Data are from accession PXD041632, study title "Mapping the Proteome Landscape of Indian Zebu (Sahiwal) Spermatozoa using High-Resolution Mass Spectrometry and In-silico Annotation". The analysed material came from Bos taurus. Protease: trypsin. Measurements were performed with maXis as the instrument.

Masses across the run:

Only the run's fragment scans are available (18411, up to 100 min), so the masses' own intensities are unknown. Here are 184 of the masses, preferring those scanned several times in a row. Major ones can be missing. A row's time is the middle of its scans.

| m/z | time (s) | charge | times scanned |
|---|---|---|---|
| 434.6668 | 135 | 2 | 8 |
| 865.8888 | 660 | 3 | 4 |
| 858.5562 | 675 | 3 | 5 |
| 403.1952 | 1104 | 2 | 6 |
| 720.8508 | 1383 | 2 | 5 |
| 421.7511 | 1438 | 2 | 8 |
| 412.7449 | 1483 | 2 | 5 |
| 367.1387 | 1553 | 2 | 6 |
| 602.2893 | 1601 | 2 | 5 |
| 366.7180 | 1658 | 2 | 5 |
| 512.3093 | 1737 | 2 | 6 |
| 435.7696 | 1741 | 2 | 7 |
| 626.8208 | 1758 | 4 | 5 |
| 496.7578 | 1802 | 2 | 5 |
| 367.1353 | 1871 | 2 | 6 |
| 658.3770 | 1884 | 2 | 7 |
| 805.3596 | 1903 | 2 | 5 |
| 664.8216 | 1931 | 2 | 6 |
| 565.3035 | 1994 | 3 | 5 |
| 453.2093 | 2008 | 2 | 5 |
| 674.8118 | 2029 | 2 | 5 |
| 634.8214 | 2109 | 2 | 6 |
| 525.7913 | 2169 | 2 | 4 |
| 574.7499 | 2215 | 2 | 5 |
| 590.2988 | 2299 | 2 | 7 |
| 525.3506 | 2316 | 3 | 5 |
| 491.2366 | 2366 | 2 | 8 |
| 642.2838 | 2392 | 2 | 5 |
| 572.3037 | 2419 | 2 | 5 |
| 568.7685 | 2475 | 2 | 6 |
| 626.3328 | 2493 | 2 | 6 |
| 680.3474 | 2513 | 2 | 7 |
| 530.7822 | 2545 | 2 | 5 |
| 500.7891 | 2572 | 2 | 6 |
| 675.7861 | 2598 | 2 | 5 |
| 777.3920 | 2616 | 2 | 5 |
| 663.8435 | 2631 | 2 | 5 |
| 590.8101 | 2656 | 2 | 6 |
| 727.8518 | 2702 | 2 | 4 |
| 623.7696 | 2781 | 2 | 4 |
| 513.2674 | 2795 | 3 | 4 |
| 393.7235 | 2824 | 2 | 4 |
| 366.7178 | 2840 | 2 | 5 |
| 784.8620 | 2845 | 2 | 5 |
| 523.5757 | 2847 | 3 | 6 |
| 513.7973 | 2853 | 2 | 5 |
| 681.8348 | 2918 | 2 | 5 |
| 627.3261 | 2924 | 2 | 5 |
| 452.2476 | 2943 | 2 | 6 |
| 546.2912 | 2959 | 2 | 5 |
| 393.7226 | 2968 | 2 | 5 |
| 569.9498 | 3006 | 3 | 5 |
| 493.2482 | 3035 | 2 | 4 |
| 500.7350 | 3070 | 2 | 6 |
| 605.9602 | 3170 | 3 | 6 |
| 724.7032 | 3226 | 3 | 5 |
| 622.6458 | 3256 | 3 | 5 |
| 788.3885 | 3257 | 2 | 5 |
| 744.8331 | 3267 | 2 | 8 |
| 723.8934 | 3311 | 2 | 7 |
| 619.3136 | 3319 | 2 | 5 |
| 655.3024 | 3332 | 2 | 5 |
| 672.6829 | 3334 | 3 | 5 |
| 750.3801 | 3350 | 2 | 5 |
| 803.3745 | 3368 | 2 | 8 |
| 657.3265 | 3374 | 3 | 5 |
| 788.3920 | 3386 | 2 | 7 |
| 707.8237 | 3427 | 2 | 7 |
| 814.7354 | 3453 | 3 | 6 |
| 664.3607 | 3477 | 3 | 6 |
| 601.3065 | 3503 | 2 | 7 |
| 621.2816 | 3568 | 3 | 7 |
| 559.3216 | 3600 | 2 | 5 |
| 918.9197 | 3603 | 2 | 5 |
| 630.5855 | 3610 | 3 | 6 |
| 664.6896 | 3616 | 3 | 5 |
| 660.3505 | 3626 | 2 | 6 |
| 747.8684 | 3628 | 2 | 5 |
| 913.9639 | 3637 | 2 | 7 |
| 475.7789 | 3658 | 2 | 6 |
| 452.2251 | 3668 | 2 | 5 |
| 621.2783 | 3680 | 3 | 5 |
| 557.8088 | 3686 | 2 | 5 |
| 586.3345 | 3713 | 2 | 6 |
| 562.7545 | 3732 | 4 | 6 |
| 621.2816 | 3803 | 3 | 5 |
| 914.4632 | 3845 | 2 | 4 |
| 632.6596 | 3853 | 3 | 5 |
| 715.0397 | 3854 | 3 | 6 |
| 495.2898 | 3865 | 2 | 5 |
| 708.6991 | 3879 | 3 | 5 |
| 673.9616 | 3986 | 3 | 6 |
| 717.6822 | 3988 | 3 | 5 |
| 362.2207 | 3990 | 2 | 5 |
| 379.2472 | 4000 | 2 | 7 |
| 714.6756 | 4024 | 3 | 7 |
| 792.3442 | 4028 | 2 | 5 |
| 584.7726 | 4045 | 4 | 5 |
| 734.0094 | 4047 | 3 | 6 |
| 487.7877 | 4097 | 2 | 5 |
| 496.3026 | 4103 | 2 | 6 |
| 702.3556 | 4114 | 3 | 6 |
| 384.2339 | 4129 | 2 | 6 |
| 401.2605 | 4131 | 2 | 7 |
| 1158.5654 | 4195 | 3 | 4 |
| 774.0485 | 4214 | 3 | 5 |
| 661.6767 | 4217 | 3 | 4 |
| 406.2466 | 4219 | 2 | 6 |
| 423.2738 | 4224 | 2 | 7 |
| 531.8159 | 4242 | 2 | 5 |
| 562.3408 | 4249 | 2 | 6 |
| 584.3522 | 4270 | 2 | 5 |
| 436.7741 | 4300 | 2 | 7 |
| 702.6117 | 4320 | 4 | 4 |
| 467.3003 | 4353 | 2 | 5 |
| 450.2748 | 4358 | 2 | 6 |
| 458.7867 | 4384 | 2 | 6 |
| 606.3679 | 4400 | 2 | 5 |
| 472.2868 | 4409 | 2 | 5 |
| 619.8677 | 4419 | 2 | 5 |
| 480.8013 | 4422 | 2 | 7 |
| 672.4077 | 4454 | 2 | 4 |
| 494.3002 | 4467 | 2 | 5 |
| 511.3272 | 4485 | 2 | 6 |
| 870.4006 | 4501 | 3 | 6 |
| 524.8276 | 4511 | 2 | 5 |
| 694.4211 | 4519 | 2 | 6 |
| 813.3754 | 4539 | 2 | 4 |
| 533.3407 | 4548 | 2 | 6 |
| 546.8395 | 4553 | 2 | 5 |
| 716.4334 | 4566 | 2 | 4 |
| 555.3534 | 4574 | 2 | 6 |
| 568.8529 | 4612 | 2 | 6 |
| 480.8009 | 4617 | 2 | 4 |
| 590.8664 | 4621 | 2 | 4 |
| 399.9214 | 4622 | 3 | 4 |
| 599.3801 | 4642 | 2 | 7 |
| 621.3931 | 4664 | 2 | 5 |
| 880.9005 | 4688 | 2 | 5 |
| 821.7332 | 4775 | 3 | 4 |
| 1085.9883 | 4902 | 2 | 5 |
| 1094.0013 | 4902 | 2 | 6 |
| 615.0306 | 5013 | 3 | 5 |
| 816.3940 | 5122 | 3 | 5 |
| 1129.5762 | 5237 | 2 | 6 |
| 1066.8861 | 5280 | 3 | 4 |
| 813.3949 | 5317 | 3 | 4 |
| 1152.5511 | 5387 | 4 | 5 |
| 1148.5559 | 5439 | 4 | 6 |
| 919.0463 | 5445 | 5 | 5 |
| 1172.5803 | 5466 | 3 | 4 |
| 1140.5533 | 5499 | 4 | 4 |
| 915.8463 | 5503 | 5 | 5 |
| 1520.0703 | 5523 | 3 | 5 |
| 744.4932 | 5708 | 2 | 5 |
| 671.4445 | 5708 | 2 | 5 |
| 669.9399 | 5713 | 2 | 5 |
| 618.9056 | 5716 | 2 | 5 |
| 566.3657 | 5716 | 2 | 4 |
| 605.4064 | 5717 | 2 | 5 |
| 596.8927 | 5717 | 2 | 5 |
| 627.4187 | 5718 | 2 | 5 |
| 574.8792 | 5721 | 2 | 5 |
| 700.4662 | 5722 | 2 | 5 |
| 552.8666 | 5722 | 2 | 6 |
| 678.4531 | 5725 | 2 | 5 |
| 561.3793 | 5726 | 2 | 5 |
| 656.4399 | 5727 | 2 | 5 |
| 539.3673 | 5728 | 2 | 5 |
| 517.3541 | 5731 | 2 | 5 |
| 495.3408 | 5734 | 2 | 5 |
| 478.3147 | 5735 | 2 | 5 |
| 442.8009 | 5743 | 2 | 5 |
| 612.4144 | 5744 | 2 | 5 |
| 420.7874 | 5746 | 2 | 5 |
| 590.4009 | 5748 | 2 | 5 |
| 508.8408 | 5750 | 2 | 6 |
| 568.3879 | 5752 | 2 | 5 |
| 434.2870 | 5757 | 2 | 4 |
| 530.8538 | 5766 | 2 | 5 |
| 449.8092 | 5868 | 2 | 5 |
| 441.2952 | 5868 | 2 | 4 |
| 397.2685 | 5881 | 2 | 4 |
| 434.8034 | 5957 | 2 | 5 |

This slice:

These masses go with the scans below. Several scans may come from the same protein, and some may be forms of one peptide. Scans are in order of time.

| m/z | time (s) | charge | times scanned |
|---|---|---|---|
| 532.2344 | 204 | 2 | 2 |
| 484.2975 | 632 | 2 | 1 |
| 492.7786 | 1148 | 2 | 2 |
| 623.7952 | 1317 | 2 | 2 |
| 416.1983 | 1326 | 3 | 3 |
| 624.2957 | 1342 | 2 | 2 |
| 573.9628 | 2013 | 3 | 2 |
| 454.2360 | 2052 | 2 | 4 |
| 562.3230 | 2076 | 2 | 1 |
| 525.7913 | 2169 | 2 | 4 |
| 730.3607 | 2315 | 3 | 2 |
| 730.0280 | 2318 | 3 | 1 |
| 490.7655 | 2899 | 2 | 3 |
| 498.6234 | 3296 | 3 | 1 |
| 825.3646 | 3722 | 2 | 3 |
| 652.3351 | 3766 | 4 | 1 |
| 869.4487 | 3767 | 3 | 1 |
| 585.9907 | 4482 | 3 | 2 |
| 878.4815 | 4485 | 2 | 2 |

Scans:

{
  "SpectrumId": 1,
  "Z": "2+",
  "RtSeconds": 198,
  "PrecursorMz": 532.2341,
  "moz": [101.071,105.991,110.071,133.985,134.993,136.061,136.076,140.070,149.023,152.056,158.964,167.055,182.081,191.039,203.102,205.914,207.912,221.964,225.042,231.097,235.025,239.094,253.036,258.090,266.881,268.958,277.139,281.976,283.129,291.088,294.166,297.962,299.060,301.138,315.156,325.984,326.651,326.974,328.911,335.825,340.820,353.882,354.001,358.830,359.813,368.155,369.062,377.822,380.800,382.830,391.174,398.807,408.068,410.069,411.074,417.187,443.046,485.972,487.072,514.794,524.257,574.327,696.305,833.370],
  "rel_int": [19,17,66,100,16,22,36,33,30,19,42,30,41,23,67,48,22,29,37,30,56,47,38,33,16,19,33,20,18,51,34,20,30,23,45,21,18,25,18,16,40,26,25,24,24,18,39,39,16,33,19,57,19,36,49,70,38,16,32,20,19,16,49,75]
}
Assigned peaks: imm(H) 110.071, imm(Y) 136.076, y1 182.081, a2 203.102, b2 231.097, y2 283.129, b3 368.155, b6²⁺ 391.174, y6²⁺ 417.187, b4 524.257, y5 696.305, y6 833.370
Rank 1: TEHRPC(cam)TY
Confidence: 0.95

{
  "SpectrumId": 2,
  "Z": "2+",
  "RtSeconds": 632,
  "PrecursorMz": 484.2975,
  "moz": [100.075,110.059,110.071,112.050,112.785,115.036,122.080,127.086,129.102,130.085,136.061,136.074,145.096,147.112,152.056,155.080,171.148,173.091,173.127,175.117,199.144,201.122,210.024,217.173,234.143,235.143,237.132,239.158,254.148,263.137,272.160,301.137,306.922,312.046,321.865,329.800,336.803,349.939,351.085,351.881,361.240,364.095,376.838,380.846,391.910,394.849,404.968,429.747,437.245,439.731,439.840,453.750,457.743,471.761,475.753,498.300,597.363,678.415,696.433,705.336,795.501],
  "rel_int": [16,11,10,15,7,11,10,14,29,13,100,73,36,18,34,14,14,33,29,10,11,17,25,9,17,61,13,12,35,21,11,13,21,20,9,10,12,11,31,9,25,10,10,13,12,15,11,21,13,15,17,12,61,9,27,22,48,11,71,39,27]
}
Assigned peaks: imm(H) 110.071, y1-H2O 129.102, y1-NH3 130.085, a2 145.096, y1 147.112, b2-H2O 155.080, b2 173.091, b3-H2O 254.148, b3 272.160, y3 361.240, int. VVHT 437.245, y4 498.300, y5 597.363, y6-H2O 678.415, y6 696.433, y7 795.501
Rank 1: ATVVVHTLK
Confidence: 0.99

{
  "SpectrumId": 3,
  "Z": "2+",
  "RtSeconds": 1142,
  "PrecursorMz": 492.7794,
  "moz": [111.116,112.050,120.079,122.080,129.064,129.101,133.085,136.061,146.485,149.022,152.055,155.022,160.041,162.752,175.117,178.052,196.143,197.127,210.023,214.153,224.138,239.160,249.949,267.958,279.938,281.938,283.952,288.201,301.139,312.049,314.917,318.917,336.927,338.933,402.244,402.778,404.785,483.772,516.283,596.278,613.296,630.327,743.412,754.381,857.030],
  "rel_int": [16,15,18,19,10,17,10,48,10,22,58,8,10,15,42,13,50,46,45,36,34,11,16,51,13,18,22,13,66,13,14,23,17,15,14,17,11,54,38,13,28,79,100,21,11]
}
Assigned peaks: y1 175.117, a2 214.153, b2-H2O 224.138, y2 288.201, y3 402.244, precursor-H2O²⁺ 483.772, y4 516.283, y5-NH3 613.296, y5 630.327, y6 743.412
Rank 1: QLLNNNIR
Confidence: 0.99

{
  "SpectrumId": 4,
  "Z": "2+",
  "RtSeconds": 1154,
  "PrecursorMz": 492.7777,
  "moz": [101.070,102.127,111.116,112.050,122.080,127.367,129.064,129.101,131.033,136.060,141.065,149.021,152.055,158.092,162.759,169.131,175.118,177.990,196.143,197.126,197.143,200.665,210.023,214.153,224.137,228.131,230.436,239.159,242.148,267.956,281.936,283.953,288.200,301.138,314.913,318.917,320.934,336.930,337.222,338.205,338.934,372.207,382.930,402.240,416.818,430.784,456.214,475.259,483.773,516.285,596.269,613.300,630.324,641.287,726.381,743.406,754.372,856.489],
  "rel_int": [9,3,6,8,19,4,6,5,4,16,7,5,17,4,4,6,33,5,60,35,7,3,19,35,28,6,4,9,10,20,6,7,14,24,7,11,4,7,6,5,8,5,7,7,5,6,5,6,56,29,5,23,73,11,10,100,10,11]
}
The same precursor as scan 3 and at about the same time. Recurring here: that scan's y1, y2, y3, y4, y5 and y6.
Assigned peaks: a1 101.070, y1-NH3 158.092, y1 175.118, a2 214.153, b2-H2O 224.137, int. LN 228.131, b2 242.148, y2 288.200, b3-H2O 337.222, b3-NH3 338.205, y6²⁺ 372.207, y3 402.240, int. LNNN 456.214, precursor-H2O²⁺ 483.773, y4 516.285, y5-NH3 613.300, y5 630.324, y6-NH3 726.381, y6 743.406, y7 856.489
Rank 1: QLLNNNIR
Confidence: 0.99

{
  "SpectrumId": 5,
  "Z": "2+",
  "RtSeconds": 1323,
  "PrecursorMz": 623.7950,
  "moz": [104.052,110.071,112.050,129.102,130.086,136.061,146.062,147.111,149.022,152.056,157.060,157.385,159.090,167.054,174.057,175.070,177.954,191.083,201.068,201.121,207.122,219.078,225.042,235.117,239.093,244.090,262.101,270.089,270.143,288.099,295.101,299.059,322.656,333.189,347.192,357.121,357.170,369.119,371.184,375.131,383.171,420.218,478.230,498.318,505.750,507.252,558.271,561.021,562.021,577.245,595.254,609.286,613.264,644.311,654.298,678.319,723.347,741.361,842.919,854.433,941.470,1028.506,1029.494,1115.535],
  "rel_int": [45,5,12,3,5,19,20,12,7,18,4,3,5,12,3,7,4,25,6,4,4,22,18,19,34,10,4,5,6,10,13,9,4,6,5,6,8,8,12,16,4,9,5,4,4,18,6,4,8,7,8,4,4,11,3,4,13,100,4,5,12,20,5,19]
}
Assigned peaks: imm(M) 104.052, imm(H) 110.071, y1-H2O 129.102, y1-NH3 130.086, y1 147.111, int. SS-H2O 157.060, imm(W) 159.090, int. SS 175.070, a2 191.083, b2-H2O 201.068, int. SL 201.121, int. PH-CO 207.122, b2 219.078, int. PH 235.117, int. SSS-H2O 244.090, int. SSS 262.101, b3-H2O 288.099, y5²⁺ 322.656, y2 333.189, y6²⁺ 371.184, b4-H2O 375.131, y3 420.218, y9-H2O²⁺ 505.750, y4 507.252, y10²⁺ 558.271, int. PHSSW 595.254, y5 644.311, y6-H2O 723.347, y6 741.361, y7 854.433, y8 941.470, y9 1028.506, y10 1115.535
Rank 1: MSSSLPHSSWK
Confidence: 0.99

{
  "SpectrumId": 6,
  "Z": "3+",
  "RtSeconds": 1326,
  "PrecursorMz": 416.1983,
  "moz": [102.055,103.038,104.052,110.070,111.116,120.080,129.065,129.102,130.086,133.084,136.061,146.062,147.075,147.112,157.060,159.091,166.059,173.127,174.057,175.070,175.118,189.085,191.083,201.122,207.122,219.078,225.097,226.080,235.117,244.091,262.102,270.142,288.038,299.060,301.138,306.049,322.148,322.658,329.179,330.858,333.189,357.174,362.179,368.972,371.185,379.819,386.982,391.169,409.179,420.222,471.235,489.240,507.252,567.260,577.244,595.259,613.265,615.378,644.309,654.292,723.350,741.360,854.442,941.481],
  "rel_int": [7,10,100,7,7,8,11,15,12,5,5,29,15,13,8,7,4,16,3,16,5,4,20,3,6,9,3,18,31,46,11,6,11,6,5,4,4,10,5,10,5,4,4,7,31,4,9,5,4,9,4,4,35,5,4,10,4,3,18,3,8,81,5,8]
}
Same neutral mass as scan 5, at another charge and at about the same time. Recurring here: scan 5's y3, y4, y5, y5²⁺, y6, y6²⁺, y7 and y8.
Assigned peaks: imm(M) 104.052, imm(H) 110.070, y1-H2O 129.102, y1-NH3 130.086, int. SS-CO 147.075, y1 147.112, int. SS-H2O 157.060, imm(W) 159.091, int. SL-CO 173.127, int. SS 175.070, a2 191.083, int. SL 201.122, int. PH-CO 207.122, b2 219.078, int. HS 225.097, int. PH 235.117, int. SSS-H2O 244.091, int. SSS 262.102, int. PHS 322.148, y5²⁺ 322.658, y2 333.189, y6-H2O²⁺ 362.179, y6²⁺ 371.185, int. PHSS 409.179, y3 420.222, y4-H2O 489.240, y4 507.252, int. PHSSW 595.259, y5 644.309, y6-H2O 723.350, y6 741.360, y7 854.442, y8 941.481
Rank 1: MSSSLPHSSWK
Confidence: 0.99

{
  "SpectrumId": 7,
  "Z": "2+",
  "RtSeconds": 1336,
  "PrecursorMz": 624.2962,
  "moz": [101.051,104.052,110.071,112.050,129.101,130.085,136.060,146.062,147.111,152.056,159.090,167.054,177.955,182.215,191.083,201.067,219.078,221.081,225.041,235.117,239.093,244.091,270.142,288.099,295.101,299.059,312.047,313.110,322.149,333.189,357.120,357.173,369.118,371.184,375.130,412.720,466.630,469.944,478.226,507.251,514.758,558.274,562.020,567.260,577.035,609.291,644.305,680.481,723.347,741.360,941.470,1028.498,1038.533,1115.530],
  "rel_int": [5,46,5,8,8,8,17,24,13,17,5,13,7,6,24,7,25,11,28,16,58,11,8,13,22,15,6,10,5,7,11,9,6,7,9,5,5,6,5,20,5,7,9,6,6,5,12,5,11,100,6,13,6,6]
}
Assigned peaks: imm(M) 104.052, imm(H) 110.071, y1-H2O 129.101, y1-NH3 130.085, y1 147.111, imm(W) 159.090, a2 191.083, b2-H2O 201.067, b2 219.078, int. PH 235.117, b3-H2O 288.099, int. PHS 322.149, y2 333.189, y6²⁺ 371.184, b4-H2O 375.130, y4 507.251, y9²⁺ 514.758, y10²⁺ 558.274, y5 644.305, y6-H2O 723.347, y6 741.360, y8 941.470, y9 1028.498, y10 1115.530
Rank 1: MSSSLPHSSWK isolated at M+1
Confidence: 0.99

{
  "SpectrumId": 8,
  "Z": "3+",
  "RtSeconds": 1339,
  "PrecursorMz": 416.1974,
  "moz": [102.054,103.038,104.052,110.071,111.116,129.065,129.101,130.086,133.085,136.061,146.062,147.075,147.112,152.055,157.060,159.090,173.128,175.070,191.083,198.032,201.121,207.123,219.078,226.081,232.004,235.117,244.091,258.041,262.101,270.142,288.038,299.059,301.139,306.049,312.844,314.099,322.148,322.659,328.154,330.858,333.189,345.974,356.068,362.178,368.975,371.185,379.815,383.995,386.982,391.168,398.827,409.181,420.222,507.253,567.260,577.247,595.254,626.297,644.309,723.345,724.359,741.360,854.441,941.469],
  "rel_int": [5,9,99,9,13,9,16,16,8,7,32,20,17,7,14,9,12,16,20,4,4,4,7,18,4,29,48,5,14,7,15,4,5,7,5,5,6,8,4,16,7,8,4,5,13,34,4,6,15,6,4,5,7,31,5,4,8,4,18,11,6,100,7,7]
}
Same precursor as scan 6 and at about the same time. Recurring here: scan 6's y3, y4, y5, y5²⁺, y6, y6²⁺, y7 and y8.
Assigned peaks: imm(M) 104.052, imm(H) 110.071, y1-H2O 129.101, y1-NH3 130.086, int. SS-CO 147.075, y1 147.112, int. SS-H2O 157.060, imm(W) 159.090, int. SL-CO 173.128, int. SS 175.070, a2 191.083, int. SL 201.121, int. PH-CO 207.123, b2 219.078, int. PH 235.117, int. SSS-H2O 244.091, int. SSS 262.101, int. PHS 322.148, y5²⁺ 322.659, y2 333.189, y6-H2O²⁺ 362.178, y6²⁺ 371.185, int. PHSS 409.181, y3 420.222, y4 507.253, int. PHSSW 595.254, y5-H2O 626.297, y5 644.309, y6-H2O 723.345, y6 741.360, y7 854.441, y8 941.469
Rank 1: MSSSLPHSSWK
Confidence: 0.99

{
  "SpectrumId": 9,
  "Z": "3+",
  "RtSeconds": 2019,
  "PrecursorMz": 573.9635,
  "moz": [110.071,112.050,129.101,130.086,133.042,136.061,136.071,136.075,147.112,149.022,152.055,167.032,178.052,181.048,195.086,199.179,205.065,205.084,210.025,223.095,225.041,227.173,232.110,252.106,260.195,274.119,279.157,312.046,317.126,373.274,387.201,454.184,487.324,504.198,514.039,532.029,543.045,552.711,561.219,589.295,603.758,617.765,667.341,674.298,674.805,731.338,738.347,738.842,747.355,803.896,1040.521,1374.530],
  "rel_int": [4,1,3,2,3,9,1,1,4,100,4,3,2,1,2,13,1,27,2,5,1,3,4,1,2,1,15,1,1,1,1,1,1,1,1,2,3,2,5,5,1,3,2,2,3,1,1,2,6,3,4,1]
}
Assigned peaks: imm(H) 110.071, y1-H2O 129.101, y1-NH3 130.086, imm(C(cam)) 133.042, y1 147.112, a2 199.179, b2 227.173, int. GHG 252.106, y2 260.195, int. C(cam)VG 317.126, y3 373.274, b3 387.201, int. C(cam)VGH 454.184, y4 487.324, y10²⁺ 589.295, y12²⁺ 667.341, b12²⁺ 674.298, y13-H2O²⁺ 738.347, y13-NH3²⁺ 738.842, y13²⁺ 747.355, y14²⁺ 803.896, y9 1040.521
Rank 1: ILC(cam)VGHGEETHNLLK
Confidence: 0.99

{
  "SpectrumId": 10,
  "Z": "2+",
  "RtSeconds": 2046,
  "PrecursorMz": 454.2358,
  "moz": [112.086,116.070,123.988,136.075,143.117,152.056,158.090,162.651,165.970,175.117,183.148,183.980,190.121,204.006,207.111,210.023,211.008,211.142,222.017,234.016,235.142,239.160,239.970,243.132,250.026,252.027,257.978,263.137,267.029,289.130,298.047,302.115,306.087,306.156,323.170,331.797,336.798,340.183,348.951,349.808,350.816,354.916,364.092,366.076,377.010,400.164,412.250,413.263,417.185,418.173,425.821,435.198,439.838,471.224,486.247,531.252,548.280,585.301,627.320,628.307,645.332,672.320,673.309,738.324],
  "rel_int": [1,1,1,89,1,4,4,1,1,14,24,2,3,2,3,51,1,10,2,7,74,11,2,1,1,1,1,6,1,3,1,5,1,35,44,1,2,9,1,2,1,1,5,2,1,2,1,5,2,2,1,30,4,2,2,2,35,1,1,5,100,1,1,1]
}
Assigned peaks: imm(R-NH3) 112.086, imm(Y) 136.075, y1-NH3 158.090, y1 175.117, int. PL-CO 183.148, int. PL 211.142, a2 235.142, int. LE 243.132, b2 263.137, y2-NH3 289.130, y2 306.156, y5²⁺ 323.170, int. PLE 340.183, y3-H2O 417.185, y3-NH3 418.173, y3 435.198, int. PLEM 471.224, y4-NH3 531.252, y4 548.280, y5-H2O 627.320, y5-NH3 628.307, y5 645.332
Rank 1: YVPLEMR
Confidence: 0.99

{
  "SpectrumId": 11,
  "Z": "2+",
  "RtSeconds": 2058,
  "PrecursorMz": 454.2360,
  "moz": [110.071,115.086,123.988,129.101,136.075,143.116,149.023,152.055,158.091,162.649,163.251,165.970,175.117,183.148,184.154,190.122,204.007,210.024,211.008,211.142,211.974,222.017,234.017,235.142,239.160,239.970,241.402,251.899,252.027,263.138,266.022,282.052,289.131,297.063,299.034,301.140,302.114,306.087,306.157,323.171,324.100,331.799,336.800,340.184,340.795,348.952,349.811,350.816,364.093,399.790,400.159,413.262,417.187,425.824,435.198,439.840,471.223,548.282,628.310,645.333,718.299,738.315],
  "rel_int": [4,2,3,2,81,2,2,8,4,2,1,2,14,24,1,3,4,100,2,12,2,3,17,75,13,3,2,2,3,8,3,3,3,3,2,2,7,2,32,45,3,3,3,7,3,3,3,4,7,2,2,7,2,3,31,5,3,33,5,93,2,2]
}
Same precursor as scan 10 and at about the same time. Recurring here: that scan's b2, y1, y2, y3, y4, y5 and y5²⁺.
Assigned peaks: imm(Y) 136.075, y1-NH3 158.091, y1 175.117, int. PL-CO 183.148, int. PL 211.142, a2 235.142, b2 263.138, y2-NH3 289.131, y2 306.157, y5²⁺ 323.171, int. PLE 340.184, y3-H2O 417.187, y3 435.198, int. PLEM 471.223, y4 548.282, y5-NH3 628.310, y5 645.333
Rank 1: YVPLEMR
Confidence: 0.99

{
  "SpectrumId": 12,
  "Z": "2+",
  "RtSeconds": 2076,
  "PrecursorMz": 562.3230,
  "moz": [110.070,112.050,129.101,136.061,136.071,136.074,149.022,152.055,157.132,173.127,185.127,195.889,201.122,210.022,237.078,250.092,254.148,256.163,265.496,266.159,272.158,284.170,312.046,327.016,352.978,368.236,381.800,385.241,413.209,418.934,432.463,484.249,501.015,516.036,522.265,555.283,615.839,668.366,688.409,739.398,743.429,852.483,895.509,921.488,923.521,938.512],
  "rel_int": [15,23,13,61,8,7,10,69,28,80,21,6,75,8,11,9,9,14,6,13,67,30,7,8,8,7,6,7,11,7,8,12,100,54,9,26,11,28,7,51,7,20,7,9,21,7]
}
Assigned peaks: imm(H) 110.070, y1-H2O 129.101, int. LA-CO 157.132, a2 173.127, int. LA 185.127, b2 201.122, b3-H2O 254.148, int. ALA 256.163, y2-H2O 266.159, b3 272.158, y2 284.170, b4 385.241, y3 413.209, y4 484.249, y5 555.283, y6 668.366, y7 739.398, y8 852.483, y9 923.521
Rank 1: SLALAIAAEHK
Confidence: 0.99

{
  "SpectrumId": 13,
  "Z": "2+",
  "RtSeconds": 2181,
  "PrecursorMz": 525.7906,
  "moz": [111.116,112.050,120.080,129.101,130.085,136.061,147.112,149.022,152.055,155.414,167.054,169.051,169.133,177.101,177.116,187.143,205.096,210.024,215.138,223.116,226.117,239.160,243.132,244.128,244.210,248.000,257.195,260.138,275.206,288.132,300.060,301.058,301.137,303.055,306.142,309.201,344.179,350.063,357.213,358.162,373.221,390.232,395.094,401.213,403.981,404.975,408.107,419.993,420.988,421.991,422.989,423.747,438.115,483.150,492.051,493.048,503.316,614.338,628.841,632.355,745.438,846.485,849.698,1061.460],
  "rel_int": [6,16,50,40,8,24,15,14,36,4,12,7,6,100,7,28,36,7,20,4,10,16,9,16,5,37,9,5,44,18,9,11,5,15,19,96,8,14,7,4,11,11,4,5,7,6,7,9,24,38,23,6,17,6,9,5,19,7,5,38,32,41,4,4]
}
Assigned peaks: imm(F) 120.080, y1-H2O 129.101, y1-NH3 130.085, y1 147.112, a2 177.101, b2 205.096, y2-H2O 257.195, y2 275.206, b3-H2O 288.132, b3 306.142, int. TLE 344.179, int. IDK 357.213, y6²⁺ 373.221, y3 390.232, b4-H2O 401.213, y7²⁺ 423.747, y4 503.316, y5 632.355, y6 745.438, y7 846.485
Rank 1: GFTLEIDKK
Confidence: 0.99

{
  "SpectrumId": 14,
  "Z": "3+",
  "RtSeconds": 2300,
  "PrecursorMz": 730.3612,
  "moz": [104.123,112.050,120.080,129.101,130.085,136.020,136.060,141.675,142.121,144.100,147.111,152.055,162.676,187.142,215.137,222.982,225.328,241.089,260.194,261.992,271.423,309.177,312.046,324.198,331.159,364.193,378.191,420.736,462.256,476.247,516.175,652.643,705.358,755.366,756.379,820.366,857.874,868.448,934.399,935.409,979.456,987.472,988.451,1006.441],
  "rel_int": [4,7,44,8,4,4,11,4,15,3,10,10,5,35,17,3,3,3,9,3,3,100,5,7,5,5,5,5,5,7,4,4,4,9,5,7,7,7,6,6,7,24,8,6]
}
Assigned peaks: y1-H2O 129.101, y1-NH3 130.085, y1 147.111, a2 187.142, b2 215.137, y2 260.194, y4 462.256, b9-H2O²⁺ 476.247, y7 820.366, y8 934.399, y8+i 935.409, y18²⁺ 987.472
Rank 1: ITPGRPSPYLTANDQDSDIK isolated at M+1
Confidence: 0.90

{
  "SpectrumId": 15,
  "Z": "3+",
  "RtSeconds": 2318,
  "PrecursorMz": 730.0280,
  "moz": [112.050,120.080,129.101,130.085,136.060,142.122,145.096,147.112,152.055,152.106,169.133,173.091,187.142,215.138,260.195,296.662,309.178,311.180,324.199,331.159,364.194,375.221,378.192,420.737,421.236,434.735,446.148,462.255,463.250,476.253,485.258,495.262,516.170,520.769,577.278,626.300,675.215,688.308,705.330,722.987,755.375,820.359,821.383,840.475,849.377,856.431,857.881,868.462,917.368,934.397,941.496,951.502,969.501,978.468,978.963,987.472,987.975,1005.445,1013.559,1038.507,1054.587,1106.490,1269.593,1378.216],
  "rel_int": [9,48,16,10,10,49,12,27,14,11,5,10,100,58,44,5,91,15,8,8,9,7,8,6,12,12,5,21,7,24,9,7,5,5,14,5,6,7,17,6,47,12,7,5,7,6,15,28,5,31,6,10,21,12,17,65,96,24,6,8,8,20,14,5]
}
Assigned peaks: y1-H2O 129.101, y1-NH3 130.085, int. TA-CO 145.096, y1 147.112, int. TA 173.091, a2 187.142, b2 215.138, y2 260.195, int. PGR 311.180, y3 375.221, int. DQDS 446.148, y4 462.255, b9-H2O²⁺ 476.253, b9²⁺ 485.258, int. PGRPS 495.262, y5 577.278, y17³⁺ 626.300, y6-NH3 688.308, y6 705.330, y7 820.359, y8-NH3 917.368, y8 934.397, b9-H2O 951.502, b9 969.501, y18-H2O²⁺ 978.468, y18-NH3²⁺ 978.963, y18²⁺ 987.472, y18²⁺+i 987.975, y9 1005.445, y10 1106.490
Rank 1: ITPGRPSPYLTANDQDSDIK
Confidence: 0.99

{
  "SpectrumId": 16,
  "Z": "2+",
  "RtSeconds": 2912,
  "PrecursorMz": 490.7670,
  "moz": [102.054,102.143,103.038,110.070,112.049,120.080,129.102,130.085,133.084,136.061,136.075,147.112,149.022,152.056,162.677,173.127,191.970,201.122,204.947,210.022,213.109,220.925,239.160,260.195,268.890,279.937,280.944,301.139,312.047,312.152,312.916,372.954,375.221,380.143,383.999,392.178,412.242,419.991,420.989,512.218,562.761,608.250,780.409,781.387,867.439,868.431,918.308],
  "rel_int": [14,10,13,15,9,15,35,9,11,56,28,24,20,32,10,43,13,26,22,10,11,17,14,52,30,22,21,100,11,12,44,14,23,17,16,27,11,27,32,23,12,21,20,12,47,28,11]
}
Assigned peaks: imm(E) 102.054, y1-H2O 129.102, y1-NH3 130.085, imm(Y) 136.075, y1 147.112, a2 173.127, b2 201.122, y2 260.195, b3-H2O 312.152, y3 375.221, int. SEY 380.143, int. YLD 392.178, y6 780.409, y7 867.439
Rank 1: LSEYLDIK
Confidence: 0.99

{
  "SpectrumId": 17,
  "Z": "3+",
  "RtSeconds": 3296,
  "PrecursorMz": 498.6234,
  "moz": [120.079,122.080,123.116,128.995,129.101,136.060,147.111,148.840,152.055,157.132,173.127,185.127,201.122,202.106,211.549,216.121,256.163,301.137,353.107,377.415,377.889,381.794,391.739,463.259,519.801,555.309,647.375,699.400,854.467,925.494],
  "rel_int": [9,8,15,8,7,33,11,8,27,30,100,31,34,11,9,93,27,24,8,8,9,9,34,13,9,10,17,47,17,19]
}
Against scan 12, the neutral mass is about 370.22 Da heavier. Shared peaks include that scan's b2. Shifted by that mass: scan 12's y4 to 854.467 (y7 here), y5 to 925.494 (y8 here).
Assigned peaks: y1-H2O 129.101, y1 147.111, a2 173.127, b2 201.122, int. ALA 256.163, y8²⁺ 463.259, y9²⁺ 519.801, y10²⁺ 555.309, y12²⁺ 647.375, y7 854.467, y8 925.494
Rank 1: SLALAIAAEHKLEK
Confidence: 0.90

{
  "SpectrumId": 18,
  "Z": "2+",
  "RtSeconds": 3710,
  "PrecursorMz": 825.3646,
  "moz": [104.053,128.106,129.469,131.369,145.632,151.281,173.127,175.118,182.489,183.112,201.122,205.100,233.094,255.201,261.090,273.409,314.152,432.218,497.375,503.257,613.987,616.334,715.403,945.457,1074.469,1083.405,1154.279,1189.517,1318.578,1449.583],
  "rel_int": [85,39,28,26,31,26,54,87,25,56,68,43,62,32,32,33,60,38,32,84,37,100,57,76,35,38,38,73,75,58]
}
Assigned peaks: imm(M) 104.053, a2 173.127, y1 175.118, b2-H2O 183.112, b2 201.122, int. TM-CO 205.100, int. TM 233.094, int. ME 261.090, b3-H2O 314.152, y4 432.218, y5 503.257, y6 616.334, y7 715.403, y9 945.457, y11 1189.517, y12 1318.578, y13 1449.583
Rank 1: VTMEDEDDVLAAADR
Confidence: 0.99

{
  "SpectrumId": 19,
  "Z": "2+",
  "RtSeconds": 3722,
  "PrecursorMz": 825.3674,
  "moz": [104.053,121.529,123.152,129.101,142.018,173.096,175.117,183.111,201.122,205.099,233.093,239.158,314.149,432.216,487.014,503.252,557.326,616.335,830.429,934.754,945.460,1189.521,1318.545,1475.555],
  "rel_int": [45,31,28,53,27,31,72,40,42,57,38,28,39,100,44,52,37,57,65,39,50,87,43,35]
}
Same precursor as scan 18 and at about the same time. Recurring here: scan 18's b2, y1, y4, y5, y6, y9 and y11.
Assigned peaks: imm(M) 104.053, y1 175.117, b2-H2O 183.111, b2 201.122, int. TM-CO 205.099, int. TM 233.093, b3-H2O 314.149, y4 432.216, y5 503.252, y6 616.335, y8 830.429, y9 945.460, y11 1189.521
Rank 1: VTMEDEDDVLAAADR
Confidence: 0.99

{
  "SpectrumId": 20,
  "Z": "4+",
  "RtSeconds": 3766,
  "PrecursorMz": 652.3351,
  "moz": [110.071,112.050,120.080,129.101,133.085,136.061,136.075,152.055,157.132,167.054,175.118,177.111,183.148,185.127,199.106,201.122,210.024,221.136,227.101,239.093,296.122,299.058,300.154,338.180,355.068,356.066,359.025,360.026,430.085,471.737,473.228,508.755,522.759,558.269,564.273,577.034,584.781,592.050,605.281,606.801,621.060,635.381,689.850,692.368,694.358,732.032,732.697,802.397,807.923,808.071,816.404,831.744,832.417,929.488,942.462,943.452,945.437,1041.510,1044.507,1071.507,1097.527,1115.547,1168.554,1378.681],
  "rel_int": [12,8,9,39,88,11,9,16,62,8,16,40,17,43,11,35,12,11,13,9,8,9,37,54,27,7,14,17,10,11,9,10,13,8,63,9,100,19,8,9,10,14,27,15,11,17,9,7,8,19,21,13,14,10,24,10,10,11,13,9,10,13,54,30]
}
Assigned peaks: imm(H) 110.071, imm(Y) 136.075, a2 157.132, y1 175.118, b2 185.127, int. PE-CO 199.106, int. PE 227.101, b3 300.154, y2 338.180, y7²⁺ 471.737, y4 564.273, y9²⁺ 584.781, y11²⁺ 689.850, y5 692.368, y18³⁺ 732.032, y20³⁺ 808.071, y21³⁺ 831.744, y7 942.462, y8 1071.507, y9 1168.554, y11 1378.681
Rank 1: IADINSQLHHVPLPESYKPEYR
Confidence: 0.99

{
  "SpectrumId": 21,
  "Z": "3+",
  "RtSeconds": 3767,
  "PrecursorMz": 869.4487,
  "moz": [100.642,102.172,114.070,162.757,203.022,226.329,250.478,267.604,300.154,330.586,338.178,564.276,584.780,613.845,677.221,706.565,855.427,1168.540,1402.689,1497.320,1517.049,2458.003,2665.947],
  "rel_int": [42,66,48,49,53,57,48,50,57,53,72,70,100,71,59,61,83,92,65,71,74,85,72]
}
Same neutral mass as scan 20, at another charge and at about the same time. Shared peaks include that scan's b3, y2, y4, y9 and y9²⁺.
Assigned peaks: b3 300.154, y2 338.178, y4 564.276, y9²⁺ 584.780, y6 855.427, y9 1168.540
Rank 1: IADINSQLHHVPLPESYKPEYR
Confidence: 0.60

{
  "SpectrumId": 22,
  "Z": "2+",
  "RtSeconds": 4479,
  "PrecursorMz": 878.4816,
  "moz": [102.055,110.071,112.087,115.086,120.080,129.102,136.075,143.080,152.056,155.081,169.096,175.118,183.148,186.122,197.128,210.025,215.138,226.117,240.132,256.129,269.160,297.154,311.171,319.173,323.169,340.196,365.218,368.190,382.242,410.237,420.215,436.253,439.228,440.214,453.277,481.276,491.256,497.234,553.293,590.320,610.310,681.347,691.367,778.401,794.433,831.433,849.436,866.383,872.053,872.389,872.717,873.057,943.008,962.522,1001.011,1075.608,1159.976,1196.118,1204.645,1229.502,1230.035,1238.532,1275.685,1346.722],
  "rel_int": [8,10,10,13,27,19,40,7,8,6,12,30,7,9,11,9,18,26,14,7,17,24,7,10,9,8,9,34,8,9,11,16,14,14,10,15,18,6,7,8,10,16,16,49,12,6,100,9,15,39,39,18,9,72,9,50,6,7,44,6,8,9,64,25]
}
Assigned peaks: imm(E) 102.055, imm(R-NH3) 112.087, int. AA-CO 115.086, int. AA 143.080, int. GP 155.081, int. PA 169.096, y1 175.118, int. AGP 226.117, int. PAA 240.132, int. AGPA 297.154, int. PAAA 311.171, y3 319.173, a5 382.242, b5 410.237, y4 420.215, int. PAAAE 440.214, a6 453.277, b6 481.276, y5 491.256, int. PAAAEL 553.293, y6 590.320, b8 681.347, y7 691.367, y8 778.401, b9 794.433, y9-H2O 831.433, y9 849.436, y10 962.522, y11 1075.608, y12 1204.645, y13 1275.685, y14 1346.722
Rank 1: LAGPAAAELLASTVATGSR
Confidence: 0.99

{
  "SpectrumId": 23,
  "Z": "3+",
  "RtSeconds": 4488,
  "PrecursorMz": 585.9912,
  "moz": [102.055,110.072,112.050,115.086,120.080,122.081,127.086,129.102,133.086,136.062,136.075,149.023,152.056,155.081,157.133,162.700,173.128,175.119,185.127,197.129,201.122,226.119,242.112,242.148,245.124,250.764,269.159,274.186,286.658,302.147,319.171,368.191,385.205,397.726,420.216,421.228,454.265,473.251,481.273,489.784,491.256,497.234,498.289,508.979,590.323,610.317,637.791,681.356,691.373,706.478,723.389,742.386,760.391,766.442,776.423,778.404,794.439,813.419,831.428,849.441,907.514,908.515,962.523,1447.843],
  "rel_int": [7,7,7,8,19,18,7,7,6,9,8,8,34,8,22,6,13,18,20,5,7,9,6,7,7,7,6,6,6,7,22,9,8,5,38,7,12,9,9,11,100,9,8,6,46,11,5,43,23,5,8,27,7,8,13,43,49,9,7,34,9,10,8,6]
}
Same neutral mass as scan 22, at another charge and at about the same time. Shared peaks include that scan's y3, y4, y5, y6, y7, y8, y9 and y10.
Assigned peaks: imm(E) 102.055, int. GP-CO 127.086, int. GP 155.081, a2 157.133, int. TV-CO 173.128, y1 175.119, b2 185.127, int. TV 201.122, int. AGP 226.119, b3 242.148, y2-NH3 245.124, y6-H2O²⁺ 286.658, y3-NH3 302.147, y3 319.171, int. AAEL 385.205, y4 420.216, y5-H2O 473.251, b6 481.273, y5 491.256, y6 590.323, b8 681.356, y7 691.373, y8-H2O 760.391, a9 766.442, b9-H2O 776.423, y8 778.404, b9 794.439, y18-NH3²⁺ 813.419, y9-H2O 831.428, y9 849.441, b10 907.514, b10+i 908.515, y10 962.523
Rank 1: LAGPAAAELLASTVATGSR
Confidence: 0.99

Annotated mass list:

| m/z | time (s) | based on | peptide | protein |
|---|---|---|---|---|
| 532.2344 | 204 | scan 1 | TEHRPC(cam)TY | C3H1orf56 |
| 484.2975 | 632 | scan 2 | ATVVVHTLK | SPESP1 |
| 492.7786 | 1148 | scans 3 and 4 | QLLNNNIR | SPESP1 |
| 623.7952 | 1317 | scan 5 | MSSSLPHSSWK | C3H1orf56 |
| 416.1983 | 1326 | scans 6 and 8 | MSSSLPHSSWK | C3H1orf56 |
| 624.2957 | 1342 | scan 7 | MSSSLPHSSWK isolated at M+1 | C3H1orf56 |
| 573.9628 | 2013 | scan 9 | ILC(cam)VGHGEETHNLLK | SPESP1 |
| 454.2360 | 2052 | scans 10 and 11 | YVPLEMR | SPESP1 |
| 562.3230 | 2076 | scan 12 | SLALAIAAEHK | SPESP1 |
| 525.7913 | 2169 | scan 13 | GFTLEIDKK | SPESP1 |
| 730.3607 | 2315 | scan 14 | ITPGRPSPYLTANDQDSDIK isolated at M+1 | C3H1orf56 |
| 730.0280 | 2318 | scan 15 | ITPGRPSPYLTANDQDSDIK | C3H1orf56 |
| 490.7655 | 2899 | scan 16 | LSEYLDIK | SPESP1 |
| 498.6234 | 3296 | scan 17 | SLALAIAAEHKLEK | SPESP1 |
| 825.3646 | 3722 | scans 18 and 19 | VTMEDEDDVLAAADR | C3H1orf56 |
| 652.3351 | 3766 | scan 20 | IADINSQLHHVPLPESYKPEYR | SPESP1 |
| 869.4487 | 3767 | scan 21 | IADINSQLHHVPLPESYKPEYR (uncertain) | SPESP1, if the peptide is right |
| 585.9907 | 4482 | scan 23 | LAGPAAAELLASTVATGSR | C3H1orf56 |
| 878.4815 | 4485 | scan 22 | LAGPAAAELLASTVATGSR | C3H1orf56 |

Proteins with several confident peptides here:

- Scans 1, 5, 6, 7, 8, 14, 15, 18, 19, 22 and 23: 5 peptides of Chromosome 3 C1orf56 homolog (C3H1orf56, F1MF73). These scans cover residues 63-96, 130-160 and 243-250 of its 307 residues.
- Scans 2, 3, 4, 9, 10, 11, 12, 13, 16, 17 and 20: 9 peptides of Sperm equatorial segment protein 1 (SPESP1, Q32KL7). These scans cover residues 106-114, 223-244, 257-270, 303-317, 320-328 and 330-352 of its 366 residues. Scan 21 may belong here too.